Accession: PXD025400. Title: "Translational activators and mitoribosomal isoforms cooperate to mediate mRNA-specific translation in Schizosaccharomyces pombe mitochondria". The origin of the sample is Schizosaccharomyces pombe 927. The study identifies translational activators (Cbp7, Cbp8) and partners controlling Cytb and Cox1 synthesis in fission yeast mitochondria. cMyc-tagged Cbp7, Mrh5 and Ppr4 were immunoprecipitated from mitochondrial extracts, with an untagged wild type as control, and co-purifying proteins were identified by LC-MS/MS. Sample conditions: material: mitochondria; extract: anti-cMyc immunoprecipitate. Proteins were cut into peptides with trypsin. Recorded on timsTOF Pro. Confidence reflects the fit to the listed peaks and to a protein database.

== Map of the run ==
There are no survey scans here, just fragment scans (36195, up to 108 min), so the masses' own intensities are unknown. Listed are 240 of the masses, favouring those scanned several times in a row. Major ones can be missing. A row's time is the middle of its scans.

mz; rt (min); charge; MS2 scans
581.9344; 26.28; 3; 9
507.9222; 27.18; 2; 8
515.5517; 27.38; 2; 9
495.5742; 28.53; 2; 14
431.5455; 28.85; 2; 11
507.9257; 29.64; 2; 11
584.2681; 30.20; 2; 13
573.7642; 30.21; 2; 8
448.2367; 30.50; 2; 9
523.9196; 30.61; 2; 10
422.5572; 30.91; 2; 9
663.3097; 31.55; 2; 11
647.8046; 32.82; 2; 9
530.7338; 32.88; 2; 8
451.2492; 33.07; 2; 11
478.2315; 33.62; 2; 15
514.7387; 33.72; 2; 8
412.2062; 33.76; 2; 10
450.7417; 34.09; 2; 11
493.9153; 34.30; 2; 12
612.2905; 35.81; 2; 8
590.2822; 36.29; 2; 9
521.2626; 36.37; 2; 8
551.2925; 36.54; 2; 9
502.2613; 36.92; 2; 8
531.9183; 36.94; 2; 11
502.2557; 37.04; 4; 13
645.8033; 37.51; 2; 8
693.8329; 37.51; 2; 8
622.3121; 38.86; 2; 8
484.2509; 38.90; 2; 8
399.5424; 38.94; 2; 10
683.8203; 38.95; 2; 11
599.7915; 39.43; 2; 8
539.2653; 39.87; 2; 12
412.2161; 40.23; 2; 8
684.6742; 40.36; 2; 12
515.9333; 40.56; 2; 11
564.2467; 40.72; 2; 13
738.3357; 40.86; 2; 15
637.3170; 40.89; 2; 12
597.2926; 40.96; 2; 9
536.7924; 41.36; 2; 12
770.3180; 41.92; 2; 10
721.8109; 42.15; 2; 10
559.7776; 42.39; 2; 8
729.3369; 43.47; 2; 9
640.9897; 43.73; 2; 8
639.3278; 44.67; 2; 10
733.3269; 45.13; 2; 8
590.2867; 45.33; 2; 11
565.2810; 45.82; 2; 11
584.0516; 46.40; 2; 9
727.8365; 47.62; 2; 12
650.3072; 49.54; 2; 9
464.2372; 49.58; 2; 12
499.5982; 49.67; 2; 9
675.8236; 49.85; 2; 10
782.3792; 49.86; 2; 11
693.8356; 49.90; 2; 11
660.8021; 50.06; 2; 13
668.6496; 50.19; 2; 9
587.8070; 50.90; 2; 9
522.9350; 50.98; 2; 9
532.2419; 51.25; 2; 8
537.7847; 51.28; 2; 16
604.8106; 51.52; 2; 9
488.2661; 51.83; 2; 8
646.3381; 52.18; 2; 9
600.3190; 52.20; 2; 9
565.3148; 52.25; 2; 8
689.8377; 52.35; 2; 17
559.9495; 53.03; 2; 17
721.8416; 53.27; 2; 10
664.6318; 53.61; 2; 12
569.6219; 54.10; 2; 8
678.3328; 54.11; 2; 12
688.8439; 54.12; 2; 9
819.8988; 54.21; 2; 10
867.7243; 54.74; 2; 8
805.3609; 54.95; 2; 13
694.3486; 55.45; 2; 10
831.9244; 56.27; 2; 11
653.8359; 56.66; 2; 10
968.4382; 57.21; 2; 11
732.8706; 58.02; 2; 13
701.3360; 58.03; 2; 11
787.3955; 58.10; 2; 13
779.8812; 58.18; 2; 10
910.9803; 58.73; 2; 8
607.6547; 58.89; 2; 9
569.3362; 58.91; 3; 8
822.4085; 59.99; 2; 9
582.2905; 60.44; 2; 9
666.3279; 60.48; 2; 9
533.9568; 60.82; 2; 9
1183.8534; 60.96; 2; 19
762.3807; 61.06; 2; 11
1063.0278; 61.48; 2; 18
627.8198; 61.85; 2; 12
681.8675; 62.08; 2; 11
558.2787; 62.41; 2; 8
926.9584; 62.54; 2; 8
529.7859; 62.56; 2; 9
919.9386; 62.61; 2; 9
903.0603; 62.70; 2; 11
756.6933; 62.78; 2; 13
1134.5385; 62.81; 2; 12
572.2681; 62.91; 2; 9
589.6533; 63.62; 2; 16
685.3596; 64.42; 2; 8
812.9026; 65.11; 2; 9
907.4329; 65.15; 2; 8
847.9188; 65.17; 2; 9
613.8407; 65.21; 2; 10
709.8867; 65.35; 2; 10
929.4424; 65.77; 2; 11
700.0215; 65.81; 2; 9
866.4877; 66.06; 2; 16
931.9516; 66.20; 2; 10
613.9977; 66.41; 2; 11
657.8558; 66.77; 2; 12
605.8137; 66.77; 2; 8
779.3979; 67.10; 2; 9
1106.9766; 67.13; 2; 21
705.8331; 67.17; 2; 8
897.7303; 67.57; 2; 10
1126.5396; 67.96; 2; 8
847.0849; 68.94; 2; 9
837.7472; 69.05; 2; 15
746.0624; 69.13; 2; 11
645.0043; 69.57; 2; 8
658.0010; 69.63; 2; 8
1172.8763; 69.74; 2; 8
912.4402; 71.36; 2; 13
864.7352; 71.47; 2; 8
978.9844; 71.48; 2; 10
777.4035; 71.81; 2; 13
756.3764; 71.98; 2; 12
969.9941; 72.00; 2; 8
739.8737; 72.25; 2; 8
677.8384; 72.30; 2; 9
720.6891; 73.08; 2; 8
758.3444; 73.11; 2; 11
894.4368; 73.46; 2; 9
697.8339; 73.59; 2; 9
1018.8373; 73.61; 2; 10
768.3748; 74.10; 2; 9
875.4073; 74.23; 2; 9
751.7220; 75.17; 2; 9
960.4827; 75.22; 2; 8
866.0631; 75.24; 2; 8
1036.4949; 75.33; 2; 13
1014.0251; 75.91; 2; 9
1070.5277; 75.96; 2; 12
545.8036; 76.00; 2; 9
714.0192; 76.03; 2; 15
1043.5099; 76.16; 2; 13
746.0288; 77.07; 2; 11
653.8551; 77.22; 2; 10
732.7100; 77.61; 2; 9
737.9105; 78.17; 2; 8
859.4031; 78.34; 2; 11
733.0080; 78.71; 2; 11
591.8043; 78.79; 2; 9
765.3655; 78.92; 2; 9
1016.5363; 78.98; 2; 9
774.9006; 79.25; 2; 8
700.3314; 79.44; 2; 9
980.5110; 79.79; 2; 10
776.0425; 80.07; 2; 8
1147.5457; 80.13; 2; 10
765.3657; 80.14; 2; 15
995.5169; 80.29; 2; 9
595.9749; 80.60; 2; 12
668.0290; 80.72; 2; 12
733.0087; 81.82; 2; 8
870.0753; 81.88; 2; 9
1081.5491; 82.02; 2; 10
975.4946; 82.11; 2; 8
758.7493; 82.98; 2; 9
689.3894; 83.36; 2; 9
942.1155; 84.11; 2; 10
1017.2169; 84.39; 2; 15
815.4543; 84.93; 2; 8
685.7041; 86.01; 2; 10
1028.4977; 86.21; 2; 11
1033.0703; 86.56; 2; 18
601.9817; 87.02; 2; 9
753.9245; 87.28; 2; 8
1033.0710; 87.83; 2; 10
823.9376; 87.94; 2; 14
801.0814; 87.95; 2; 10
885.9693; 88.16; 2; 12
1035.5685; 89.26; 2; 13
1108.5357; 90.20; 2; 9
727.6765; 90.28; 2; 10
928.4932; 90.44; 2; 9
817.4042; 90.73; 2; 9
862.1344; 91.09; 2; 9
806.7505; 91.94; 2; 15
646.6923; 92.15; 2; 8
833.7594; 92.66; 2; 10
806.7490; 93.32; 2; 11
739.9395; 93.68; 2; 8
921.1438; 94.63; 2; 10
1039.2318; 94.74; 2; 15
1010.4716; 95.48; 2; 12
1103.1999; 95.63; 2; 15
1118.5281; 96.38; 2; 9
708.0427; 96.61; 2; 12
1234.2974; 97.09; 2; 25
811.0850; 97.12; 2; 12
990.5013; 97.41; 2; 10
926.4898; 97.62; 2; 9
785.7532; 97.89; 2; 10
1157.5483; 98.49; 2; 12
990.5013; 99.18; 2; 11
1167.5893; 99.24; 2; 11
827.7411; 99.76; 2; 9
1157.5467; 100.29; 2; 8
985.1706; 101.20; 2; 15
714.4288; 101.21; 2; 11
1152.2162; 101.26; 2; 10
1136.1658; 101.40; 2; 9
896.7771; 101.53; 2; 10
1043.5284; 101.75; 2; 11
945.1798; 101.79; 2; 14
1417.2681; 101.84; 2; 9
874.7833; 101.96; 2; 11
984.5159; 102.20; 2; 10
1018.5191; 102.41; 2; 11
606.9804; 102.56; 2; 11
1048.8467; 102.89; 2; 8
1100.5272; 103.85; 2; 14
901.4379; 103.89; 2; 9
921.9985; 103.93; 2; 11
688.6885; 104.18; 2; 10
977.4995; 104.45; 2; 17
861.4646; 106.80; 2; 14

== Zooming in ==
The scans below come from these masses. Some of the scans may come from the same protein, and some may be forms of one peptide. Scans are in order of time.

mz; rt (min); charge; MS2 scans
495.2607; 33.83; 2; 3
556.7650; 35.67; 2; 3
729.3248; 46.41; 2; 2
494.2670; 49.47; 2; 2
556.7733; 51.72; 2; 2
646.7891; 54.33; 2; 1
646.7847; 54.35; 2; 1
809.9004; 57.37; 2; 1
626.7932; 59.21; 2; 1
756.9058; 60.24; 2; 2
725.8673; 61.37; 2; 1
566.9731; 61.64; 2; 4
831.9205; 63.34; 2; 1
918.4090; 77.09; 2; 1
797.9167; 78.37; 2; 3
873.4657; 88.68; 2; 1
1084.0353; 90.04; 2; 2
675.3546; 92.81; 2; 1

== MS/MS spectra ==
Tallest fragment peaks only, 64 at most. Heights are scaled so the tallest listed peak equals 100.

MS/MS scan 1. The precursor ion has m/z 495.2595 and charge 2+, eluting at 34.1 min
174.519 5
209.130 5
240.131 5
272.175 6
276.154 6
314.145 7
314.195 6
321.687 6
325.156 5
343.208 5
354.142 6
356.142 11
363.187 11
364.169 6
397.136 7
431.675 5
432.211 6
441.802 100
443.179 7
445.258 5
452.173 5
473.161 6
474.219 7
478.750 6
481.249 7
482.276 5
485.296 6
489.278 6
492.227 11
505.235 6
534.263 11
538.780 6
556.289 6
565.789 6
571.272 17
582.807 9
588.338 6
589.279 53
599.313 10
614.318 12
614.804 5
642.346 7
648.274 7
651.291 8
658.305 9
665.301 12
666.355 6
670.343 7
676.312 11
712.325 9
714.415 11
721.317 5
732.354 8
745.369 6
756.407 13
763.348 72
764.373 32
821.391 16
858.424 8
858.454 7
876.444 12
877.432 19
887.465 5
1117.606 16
Peaks accounted for: y3 (363.187); y4 (492.227); y5 (589.279); y6 (676.312); y7 (763.348); y8 (876.444); y4-H2O (474.219); y5-H2O (571.272); y6-H2O (658.305); y8-H2O (858.424); PEE internal (356.142); SPEE internal (443.179)
Interpretation: ILSSPEESK
Probability correct: 99%

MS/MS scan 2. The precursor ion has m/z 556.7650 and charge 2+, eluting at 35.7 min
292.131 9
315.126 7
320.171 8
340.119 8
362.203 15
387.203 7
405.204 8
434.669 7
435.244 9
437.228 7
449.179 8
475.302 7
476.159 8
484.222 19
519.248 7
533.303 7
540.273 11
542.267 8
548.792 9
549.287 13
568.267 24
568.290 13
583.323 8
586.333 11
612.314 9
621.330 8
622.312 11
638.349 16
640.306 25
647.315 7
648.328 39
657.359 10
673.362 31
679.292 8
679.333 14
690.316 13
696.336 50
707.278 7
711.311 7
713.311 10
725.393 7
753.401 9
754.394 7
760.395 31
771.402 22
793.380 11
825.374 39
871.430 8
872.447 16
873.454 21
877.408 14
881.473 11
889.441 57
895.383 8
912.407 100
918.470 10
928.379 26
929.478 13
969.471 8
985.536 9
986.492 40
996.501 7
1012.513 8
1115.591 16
Peaks accounted for: y3 (405.204); y4 (568.267); y5 (696.336); y6 (825.374); y7 (912.407); y3-H2O (387.203); y5-NH3 (679.292); y7-NH3 (895.383); b6-H2O (690.316)
Interpretation: SLSEQYTER
Probability correct: 99%

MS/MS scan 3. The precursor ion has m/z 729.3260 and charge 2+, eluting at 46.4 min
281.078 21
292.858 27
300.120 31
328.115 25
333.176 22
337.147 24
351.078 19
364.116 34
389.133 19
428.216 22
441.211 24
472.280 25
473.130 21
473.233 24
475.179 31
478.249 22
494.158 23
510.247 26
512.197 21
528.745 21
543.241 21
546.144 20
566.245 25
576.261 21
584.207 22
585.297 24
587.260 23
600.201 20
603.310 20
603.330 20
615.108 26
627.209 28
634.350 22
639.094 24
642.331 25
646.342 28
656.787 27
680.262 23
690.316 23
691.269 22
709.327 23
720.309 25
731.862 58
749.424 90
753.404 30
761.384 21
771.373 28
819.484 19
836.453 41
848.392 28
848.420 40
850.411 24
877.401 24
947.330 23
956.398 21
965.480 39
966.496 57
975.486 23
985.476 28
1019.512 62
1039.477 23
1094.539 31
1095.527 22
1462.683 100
Peaks accounted for: y6 (749.424); y7 (836.453); y8 (965.480); y9 (1094.539); b3 (364.116); y4-NH3 (472.280); y5-H2O (634.350); b3-CH4SO (300.120); precursor-H2O++ (720.309)
Interpretation: M[Oxidation]SEEESPYQLTK
Probability correct: 90%

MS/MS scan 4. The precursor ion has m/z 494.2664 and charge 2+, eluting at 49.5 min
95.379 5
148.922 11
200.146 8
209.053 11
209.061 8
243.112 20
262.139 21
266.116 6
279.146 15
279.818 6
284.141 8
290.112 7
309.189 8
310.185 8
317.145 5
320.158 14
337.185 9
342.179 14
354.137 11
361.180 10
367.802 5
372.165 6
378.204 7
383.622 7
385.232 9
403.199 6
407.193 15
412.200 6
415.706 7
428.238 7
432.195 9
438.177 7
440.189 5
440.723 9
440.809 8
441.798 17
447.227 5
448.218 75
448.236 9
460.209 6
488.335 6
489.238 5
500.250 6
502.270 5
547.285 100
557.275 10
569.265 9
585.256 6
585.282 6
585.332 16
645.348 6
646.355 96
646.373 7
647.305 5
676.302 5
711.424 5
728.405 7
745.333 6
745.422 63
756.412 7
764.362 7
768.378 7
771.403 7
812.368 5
Peaks accounted for: y2 (262.139); y3 (448.218); y4 (547.285); y5 (646.355); y6 (745.422); b3 (342.179); y7-H2O++ (428.238); VVWD internal (500.250)
Interpretation: NQVVVWDK
Probability correct: 99%

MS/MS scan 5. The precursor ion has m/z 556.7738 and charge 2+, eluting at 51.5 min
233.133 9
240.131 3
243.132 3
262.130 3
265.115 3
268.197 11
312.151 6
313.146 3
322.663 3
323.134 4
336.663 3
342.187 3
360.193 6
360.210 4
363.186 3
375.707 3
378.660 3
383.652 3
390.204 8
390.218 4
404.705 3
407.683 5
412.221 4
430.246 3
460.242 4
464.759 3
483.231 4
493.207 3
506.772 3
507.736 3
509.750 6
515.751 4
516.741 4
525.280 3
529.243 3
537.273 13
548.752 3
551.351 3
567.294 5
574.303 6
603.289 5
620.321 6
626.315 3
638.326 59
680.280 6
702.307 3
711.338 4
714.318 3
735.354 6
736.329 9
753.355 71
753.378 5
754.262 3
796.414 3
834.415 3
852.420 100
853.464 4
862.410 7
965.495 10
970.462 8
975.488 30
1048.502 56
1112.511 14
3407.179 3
Peaks accounted for: y3 (390.204); y4 (537.273); y5 (638.326); y6 (753.355); y7 (852.420); y8 (965.495); b3 (360.193); y5-H2O (620.321); y6-H2O (735.354); y6-NH3 (736.329); y7-H2O (834.415); b3-H2O (342.187); a2 (233.133)
Interpretation: M[Oxidation]IVDTFTNR
Probability correct: 99%

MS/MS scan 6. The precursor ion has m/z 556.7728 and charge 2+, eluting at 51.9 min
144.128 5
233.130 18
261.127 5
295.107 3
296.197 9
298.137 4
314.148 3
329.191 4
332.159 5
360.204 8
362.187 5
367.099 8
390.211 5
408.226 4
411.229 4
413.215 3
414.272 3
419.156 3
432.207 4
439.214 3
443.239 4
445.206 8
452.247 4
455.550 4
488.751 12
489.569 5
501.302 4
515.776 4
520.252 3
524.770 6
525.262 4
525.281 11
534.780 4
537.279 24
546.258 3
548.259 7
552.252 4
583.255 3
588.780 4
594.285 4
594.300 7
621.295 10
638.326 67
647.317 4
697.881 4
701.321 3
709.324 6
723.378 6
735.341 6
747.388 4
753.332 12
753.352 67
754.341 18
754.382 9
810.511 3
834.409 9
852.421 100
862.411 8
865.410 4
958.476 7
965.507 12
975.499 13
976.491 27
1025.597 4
The same precursor as scan 5 and at about the same time. Recurring here: that scan's y3, y4, y5, y6, y7 and y8.
Peaks accounted for: y3 (390.211); y4 (537.279); y5 (638.326); y6 (753.352); y7 (852.421); y8 (965.507); b2 (261.127); y4-NH3 (520.252); y5-NH3 (621.295); y6-H2O (735.341); y7-H2O (834.409); b3-CH4SO (296.197); a2 (233.130); precursor-NH3++ (548.259)
Interpretation: M[Oxidation]IVDTFTNR
Probability correct: 99%

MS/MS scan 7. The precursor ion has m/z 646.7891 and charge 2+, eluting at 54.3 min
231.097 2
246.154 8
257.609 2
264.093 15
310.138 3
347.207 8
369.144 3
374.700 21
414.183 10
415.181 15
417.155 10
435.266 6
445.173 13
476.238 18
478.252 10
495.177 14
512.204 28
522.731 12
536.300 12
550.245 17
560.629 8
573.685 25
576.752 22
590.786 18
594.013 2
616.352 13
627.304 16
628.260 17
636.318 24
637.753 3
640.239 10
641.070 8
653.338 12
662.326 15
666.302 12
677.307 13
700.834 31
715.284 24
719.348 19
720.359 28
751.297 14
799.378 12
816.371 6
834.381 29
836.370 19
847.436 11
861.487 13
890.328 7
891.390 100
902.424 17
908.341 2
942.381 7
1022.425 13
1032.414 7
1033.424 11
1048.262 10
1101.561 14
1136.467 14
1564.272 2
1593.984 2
Peaks accounted for: y2 (246.154); y3 (347.207); y4 (476.238); y5 (662.326); y6 (719.348); y7 (834.381); y8 (891.390); y9 (1022.425); y10 (1136.467); y7-H2O (816.371)
Interpretation: GVNMGDGWETAR
Probability correct: 99%

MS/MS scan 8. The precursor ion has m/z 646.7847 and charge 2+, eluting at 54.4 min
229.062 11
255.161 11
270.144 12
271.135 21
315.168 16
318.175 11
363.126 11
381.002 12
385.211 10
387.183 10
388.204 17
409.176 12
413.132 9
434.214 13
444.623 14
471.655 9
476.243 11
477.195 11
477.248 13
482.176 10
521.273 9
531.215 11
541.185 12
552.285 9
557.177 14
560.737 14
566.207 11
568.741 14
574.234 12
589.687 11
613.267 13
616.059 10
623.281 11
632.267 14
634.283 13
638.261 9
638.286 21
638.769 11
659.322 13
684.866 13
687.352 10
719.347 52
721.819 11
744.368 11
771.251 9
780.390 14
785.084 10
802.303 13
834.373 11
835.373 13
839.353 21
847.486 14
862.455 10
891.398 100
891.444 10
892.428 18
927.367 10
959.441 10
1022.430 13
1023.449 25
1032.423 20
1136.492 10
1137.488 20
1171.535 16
Same precursor as scan 7 and at about the same time. Shared peaks include scan 7's y4, y6, y7, y8, y9 and y10.
Peaks accounted for: y4 (476.243); y6 (719.347); y7 (834.373); y8 (891.398); y9 (1022.430); y10 (1136.492); y10++ (568.741); b6 (574.234); y7-NH3++ (409.176); precursor-NH3++ (638.286)
Interpretation: GVNMGDGWETAR
Probability correct: 99%

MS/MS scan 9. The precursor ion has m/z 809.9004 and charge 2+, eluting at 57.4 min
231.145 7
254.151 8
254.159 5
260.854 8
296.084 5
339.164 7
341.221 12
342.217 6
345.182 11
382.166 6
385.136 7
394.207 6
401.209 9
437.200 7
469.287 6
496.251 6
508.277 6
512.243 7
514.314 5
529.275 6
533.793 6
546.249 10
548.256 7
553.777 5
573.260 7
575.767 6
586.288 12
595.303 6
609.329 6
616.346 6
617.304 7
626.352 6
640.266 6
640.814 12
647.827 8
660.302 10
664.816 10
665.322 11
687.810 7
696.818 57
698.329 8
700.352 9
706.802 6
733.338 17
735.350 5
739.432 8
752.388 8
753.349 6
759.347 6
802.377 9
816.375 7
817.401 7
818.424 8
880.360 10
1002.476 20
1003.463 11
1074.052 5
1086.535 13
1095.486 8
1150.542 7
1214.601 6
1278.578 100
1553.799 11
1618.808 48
Peaks accounted for: y3 (401.209); y4 (529.275); y5 (586.288); y6 (733.338); y7 (880.360); y11 (1278.578); y12++ (696.818); y13++ (753.349); b3 (341.221); b6 (626.352); b7 (739.432); y2-H2O (254.159); y4-NH3 (512.243); y12-CH4SO++ (664.816); y12-H2O++ (687.810); b5-NH3 (508.277); b6-NH3 (609.329); y12-CH4SO++ 13C (665.322)
Interpretation: LINPSTLM[Oxidation]M[Oxidation]GQEPR
Probability correct: 99%

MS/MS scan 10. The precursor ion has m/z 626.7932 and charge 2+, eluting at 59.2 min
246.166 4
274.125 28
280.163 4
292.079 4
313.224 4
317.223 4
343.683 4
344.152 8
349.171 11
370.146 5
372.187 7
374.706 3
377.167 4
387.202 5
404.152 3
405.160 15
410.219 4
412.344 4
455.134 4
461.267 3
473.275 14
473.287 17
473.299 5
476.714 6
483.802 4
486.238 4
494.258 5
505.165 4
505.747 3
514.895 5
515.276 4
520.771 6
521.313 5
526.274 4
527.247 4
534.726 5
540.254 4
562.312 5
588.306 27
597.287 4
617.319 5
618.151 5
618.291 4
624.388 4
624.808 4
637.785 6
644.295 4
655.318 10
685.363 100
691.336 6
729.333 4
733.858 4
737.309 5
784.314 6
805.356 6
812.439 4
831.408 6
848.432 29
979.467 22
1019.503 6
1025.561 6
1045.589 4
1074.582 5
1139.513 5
Peaks accounted for: y5 (473.287); y6 (588.306); y7 (685.363); y8 (848.432); y9 (979.467); y10 (1139.513); b2 (274.125); b3 (405.160); y8-NH3 (831.408); a3 (377.167); precursor-NH3++ (618.291); C[Carbamidomethyl]M internal (292.079)
Interpretation: LC[Carbamidomethyl]MYPDGGIAR
Probability correct: 99%

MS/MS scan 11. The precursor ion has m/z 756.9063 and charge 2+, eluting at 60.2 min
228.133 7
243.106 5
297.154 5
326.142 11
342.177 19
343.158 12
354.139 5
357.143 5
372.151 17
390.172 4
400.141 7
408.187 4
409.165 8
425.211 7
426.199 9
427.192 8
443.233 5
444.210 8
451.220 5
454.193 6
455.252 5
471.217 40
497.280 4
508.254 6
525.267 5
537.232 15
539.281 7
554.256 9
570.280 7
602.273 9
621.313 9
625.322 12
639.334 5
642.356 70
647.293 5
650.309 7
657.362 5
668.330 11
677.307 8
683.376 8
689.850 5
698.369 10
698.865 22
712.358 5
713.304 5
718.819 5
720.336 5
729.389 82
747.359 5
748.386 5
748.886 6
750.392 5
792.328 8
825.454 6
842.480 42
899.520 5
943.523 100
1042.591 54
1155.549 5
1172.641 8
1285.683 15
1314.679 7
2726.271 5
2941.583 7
Peaks accounted for: y5 (642.356); y6 (729.389); y7 (842.480); y8 (943.523); y9 (1042.591); y11 (1285.683); b2 (228.133); b3 (342.177); b4 (471.217); b5 (570.280); y5-NH3 (625.322); y6-NH3 (712.358); y7-NH3 (825.454); y12-H2O++ (698.369); y12-NH3++ (698.865); b4-NH3 (454.193); precursor-NH3++ (748.386); QNE-H2O internal (354.139); QNE internal (372.151); NEVT internal (444.210); precursor-NH3++ 13C (748.886)
Interpretation: VQNEVTLSPEQLR
Probability correct: 99%

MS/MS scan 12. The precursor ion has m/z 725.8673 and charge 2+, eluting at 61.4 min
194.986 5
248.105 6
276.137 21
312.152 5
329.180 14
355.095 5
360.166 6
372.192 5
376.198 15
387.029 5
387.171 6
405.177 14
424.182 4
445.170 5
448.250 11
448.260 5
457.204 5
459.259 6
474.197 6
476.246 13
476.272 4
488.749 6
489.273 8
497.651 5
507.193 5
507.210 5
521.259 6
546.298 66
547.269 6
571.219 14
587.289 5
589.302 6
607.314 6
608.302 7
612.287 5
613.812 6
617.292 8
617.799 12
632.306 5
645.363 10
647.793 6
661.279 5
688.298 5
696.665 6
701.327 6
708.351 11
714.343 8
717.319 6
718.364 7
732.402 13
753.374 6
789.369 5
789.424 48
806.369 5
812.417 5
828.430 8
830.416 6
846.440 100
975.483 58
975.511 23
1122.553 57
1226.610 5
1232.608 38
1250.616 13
Peaks accounted for: y3 (376.198); y4 (489.273); y5 (546.298); y6 (645.363); y7 (732.402); y8 (789.424); y9 (846.440); y10 (975.483); y11 (1122.553); y12 (1250.616); b3 (329.180); b4 (476.246); b8 (806.369); y9-H2O (828.430); y12-H2O (1232.608); y12-NH3++ (617.292); b3-NH3 (312.152); b5-H2O (587.289); b7-H2O (701.327); QFE internal (405.177)
Interpretation: SLQFEGGSVGLSNR
Probability correct: 99%

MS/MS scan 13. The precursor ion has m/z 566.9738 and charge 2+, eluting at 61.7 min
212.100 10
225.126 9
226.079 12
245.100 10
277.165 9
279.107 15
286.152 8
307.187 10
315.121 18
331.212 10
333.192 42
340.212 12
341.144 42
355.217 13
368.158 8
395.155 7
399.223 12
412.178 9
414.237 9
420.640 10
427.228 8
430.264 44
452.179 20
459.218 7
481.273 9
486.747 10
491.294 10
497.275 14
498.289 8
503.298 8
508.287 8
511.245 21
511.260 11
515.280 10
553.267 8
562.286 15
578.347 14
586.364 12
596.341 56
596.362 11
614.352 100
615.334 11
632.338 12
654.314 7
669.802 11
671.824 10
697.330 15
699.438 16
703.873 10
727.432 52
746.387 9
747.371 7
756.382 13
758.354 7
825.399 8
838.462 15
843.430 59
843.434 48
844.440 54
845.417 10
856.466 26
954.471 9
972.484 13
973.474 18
Peaks accounted for: none
Interpretation: no peptide assigned

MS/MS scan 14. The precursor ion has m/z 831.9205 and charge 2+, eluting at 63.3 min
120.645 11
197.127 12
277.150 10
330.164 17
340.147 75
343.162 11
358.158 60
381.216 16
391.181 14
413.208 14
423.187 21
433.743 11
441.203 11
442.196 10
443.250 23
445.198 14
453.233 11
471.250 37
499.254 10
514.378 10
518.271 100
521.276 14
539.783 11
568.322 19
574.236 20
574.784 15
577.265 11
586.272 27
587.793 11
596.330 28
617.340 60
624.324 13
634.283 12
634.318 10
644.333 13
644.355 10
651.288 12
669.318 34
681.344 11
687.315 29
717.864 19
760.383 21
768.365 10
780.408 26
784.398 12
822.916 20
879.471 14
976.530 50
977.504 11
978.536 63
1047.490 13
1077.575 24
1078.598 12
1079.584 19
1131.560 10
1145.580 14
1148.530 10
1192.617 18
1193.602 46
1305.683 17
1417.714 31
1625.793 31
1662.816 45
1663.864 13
Peaks accounted for: y3 (381.216); y4 (518.271); y5 (617.340); y6 (780.408); y7 (879.471); y8 (976.530); y9 (1077.575); y10 (1192.617); y11 (1305.683); y12++ (717.864); b3 (358.158); b4 (471.250); b5 (586.272); b6 (687.315); b10 (1145.580); y10-H2O++ (587.793); y11-H2O++ (644.333); y12-NH3 (1417.714); b3-H2O (340.147); b4-H2O (453.233); b6-H2O (669.318); a3 (330.164); a4 (443.250); precursor-H2O++ (822.916); PV internal (197.127)
Interpretation: EVELDTPVYVHYAK
Probability correct: 99%

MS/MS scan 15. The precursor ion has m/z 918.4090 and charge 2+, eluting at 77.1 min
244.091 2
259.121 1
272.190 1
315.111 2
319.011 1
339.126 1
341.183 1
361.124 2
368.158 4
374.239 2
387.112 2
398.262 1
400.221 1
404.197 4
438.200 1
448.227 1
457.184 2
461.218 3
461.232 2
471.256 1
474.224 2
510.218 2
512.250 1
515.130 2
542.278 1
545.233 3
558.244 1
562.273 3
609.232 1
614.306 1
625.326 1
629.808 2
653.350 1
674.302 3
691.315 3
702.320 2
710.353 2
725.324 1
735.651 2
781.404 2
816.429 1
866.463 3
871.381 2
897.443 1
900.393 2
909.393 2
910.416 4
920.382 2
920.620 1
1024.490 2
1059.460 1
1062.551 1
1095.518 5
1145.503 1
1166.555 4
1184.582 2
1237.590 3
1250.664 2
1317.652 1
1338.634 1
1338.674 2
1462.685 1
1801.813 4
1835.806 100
Peaks accounted for: y4 (474.224); y6 (725.324); b8 (1024.490); y4-NH3 (457.184); precursor-H2O++ (909.393); precursor (1835.806)
Interpretation: NSC[Carbamidomethyl]RVYLMSHNEPQT
Probability correct: 35%

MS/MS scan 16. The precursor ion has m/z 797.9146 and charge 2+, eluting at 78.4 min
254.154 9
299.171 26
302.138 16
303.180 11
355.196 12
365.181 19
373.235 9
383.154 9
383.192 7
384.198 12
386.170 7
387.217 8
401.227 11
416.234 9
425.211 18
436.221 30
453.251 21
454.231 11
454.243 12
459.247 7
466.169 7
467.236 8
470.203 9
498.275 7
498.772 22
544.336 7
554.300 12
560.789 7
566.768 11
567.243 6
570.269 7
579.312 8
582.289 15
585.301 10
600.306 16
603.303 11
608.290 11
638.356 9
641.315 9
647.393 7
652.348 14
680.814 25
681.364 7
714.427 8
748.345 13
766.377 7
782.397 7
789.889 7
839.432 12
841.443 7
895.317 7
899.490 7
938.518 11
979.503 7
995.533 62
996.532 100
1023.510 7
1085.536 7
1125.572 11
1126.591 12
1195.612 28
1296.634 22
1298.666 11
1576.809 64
Peaks accounted for: y3 (425.211); y5 (652.348); y8 (995.533); y8++ (498.275); y10 (1195.612); y11 (1296.634); b3 (299.171); b6 (600.306); y6-NH3 (782.397); b4-NH3 (383.192); b5-H2O (453.251); b5-NH3 (454.231); b6-H2O (582.289); TAE internal (302.138)
Interpretation: QGITAEPVFNLYSR
Probability correct: 90%

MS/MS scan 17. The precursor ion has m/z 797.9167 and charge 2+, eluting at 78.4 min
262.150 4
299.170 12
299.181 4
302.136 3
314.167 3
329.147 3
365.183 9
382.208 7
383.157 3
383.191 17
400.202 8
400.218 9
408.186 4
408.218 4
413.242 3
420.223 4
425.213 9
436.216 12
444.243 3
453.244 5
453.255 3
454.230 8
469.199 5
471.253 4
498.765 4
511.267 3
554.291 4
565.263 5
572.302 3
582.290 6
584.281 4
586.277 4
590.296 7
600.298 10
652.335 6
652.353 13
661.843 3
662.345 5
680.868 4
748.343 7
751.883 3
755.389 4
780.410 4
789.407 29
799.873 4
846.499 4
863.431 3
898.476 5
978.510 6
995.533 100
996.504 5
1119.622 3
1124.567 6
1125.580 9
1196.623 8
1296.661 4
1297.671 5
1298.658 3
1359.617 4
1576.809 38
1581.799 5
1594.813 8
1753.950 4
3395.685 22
The same precursor as scan 16 and at about the same time. Recurring here: scan 16's b3, b6, y3, y5, y8 and y11.
Peaks accounted for: y2 (262.150); y3 (425.213); y5 (652.335); y7 (898.476); y8 (995.533); y9 (1124.567); y11 (1296.661); b3 (299.170); b4 (400.218); b5 (471.253); b6 (600.298); y3-NH3 (408.186); y8-NH3 (978.510); b4-H2O (382.208); b4-NH3 (383.191); b5-H2O (453.244); b5-NH3 (454.230); b6-H2O (582.290); a6 (572.302); precursor-NH3++ (789.407); precursor (1594.813); TAE internal (302.136); y11 13C (1297.671)
Interpretation: QGITAEPVFNLYSR
Probability correct: 99%

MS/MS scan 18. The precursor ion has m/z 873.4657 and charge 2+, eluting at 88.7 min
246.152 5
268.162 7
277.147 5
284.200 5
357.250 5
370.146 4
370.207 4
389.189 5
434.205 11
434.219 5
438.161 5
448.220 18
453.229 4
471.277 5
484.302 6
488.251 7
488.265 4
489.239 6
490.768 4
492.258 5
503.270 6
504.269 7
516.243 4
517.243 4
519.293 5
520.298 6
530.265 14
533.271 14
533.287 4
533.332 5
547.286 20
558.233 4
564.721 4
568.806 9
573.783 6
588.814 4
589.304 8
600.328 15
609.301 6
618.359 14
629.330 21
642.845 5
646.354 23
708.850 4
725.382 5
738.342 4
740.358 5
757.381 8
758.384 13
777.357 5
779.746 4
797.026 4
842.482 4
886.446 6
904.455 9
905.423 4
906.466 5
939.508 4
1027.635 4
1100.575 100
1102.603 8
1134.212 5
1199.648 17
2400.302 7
Peaks accounted for: y2 (246.152); y5 (589.304); y7 (757.381); y8 (904.455); y10 (1100.575); y11 (1199.648); y11++ (600.328); b4 (448.220); b5 (547.286); b6 (646.354); b8 (842.482); y7-NH3 (740.358); y8-H2O (886.446); b5-NH3 (530.265); b6-NH3 (629.330); a5 (519.293); a6 (618.359); GNVV internal (370.207); YGNV internal (434.205)
Interpretation: LYGNVVPVFPADLDAR
Probability correct: 90%

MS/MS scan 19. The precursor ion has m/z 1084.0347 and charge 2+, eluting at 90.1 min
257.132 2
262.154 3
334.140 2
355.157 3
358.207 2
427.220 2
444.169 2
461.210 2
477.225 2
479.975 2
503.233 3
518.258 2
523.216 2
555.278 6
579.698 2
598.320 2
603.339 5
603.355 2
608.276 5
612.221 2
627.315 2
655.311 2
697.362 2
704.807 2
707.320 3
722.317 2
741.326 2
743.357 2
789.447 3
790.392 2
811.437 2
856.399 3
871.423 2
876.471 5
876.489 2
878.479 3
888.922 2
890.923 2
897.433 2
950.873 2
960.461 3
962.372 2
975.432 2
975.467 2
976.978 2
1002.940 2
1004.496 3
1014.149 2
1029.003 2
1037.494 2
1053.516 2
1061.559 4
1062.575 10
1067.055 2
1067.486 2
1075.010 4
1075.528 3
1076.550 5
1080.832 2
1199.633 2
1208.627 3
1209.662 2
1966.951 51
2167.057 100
Peaks accounted for: y2 (262.154); y7 (789.447); y8 (876.471); y10 (1061.559); y11 (1208.627); y18 (1966.951); b4 (427.220); b5 (555.278); y3-NH3 (358.207); y18-NH3++ (975.467); precursor-NH3++ (1075.528); precursor (2167.057); DAF internal (334.140); EQAD internal (444.169)
Interpretation: LSPEQADAFFGQSSVDLISR
Probability correct: 90%

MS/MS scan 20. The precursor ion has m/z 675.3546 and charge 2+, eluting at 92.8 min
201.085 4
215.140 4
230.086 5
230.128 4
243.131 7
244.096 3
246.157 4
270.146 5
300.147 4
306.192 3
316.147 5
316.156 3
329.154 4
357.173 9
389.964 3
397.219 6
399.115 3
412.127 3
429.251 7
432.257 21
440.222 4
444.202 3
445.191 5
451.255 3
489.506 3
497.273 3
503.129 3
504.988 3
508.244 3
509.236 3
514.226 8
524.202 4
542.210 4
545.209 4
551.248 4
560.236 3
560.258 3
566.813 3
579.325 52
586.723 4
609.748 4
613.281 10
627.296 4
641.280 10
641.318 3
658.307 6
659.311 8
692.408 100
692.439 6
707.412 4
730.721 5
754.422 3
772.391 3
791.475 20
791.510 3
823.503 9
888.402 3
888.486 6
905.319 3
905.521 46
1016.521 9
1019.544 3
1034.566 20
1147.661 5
Peaks accounted for: y2 (246.157); y4 (432.257); y5 (579.325); y6 (692.408); y7 (791.475); y8 (905.521); y9 (1034.566); y10 (1147.661); b3 (316.147); b4 (445.191); b6 (658.307); y8-NH3 (888.486); b5-NH3 (542.210); b6-NH3 (641.280)
Interpretation: DSLENVLFSVAR
Probability correct: 99%

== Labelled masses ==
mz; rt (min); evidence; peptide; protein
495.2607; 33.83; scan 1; ILSSPEESK; spc3
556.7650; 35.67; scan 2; SLSEQYTER; rpn11
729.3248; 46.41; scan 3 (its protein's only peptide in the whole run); M[Oxidation]SEEESPYQLTK; SPAC688.12c (rests on one peptide)
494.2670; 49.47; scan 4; NQVVVWDK; spc3
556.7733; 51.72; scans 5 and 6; M[Oxidation]IVDTFTNR; spc3
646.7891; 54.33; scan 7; GVNMGDGWETAR; SPAC1F7.09c
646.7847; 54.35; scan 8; GVNMGDGWETAR; SPAC1F7.09c
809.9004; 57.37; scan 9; LINPSTLM[Oxidation]M[Oxidation]GQEPR; rpn11
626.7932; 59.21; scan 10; LC[Carbamidomethyl]MYPDGGIAR; SPAC1F7.09c
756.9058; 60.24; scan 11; VQNEVTLSPEQLR; rpn11
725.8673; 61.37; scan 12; SLQFEGGSVGLSNR; SPCC584.16c
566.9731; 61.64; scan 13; unassigned; -
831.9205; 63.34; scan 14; EVELDTPVYVHYAK; spc3
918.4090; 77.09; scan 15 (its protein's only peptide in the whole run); NSC[Carbamidomethyl]RVYLMSHNEPQT (only a guess); top3, if the peptide is right (rests on one peptide)
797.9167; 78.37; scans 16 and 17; QGITAEPVFNLYSR; SPCC584.16c
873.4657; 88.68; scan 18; LYGNVVPVFPADLDAR; SPAC1F7.09c
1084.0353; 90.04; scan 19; LSPEQADAFFGQSSVDLISR; SPAC1F7.09c
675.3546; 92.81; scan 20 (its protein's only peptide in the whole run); DSLENVLFSVAR; SPAC57A10.07 (rests on one peptide)

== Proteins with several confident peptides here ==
- Scans 1, 4, 5, 6 and 14: 4 peptides of Signal peptidase complex subunit 3 (spc3, Q10259). These scans cover residues 1-9, 38-51 and 106-122 of its 185 residues.
- Scans 2, 9 and 11: 3 peptides of 26S proteasome regulatory subunit rpn11 (rpn11, P41878). These scans cover residues 161-174 and 249-270 of its 308 residues.
- Scans 7, 8, 10, 18 and 19: 4 peptides of Probable allantoicase (SPAC1F7.09c, Q09913). These scans cover residues 9-28, 163-173, 176-191 and 223-234 of its 342 residues.
- Scans 12, 16 and 17: 2 peptides of Uncharacterized protein C584.16c (SPCC584.16c, Q09890). These scans cover residues 60-73 and 185-198 of its 231 residues.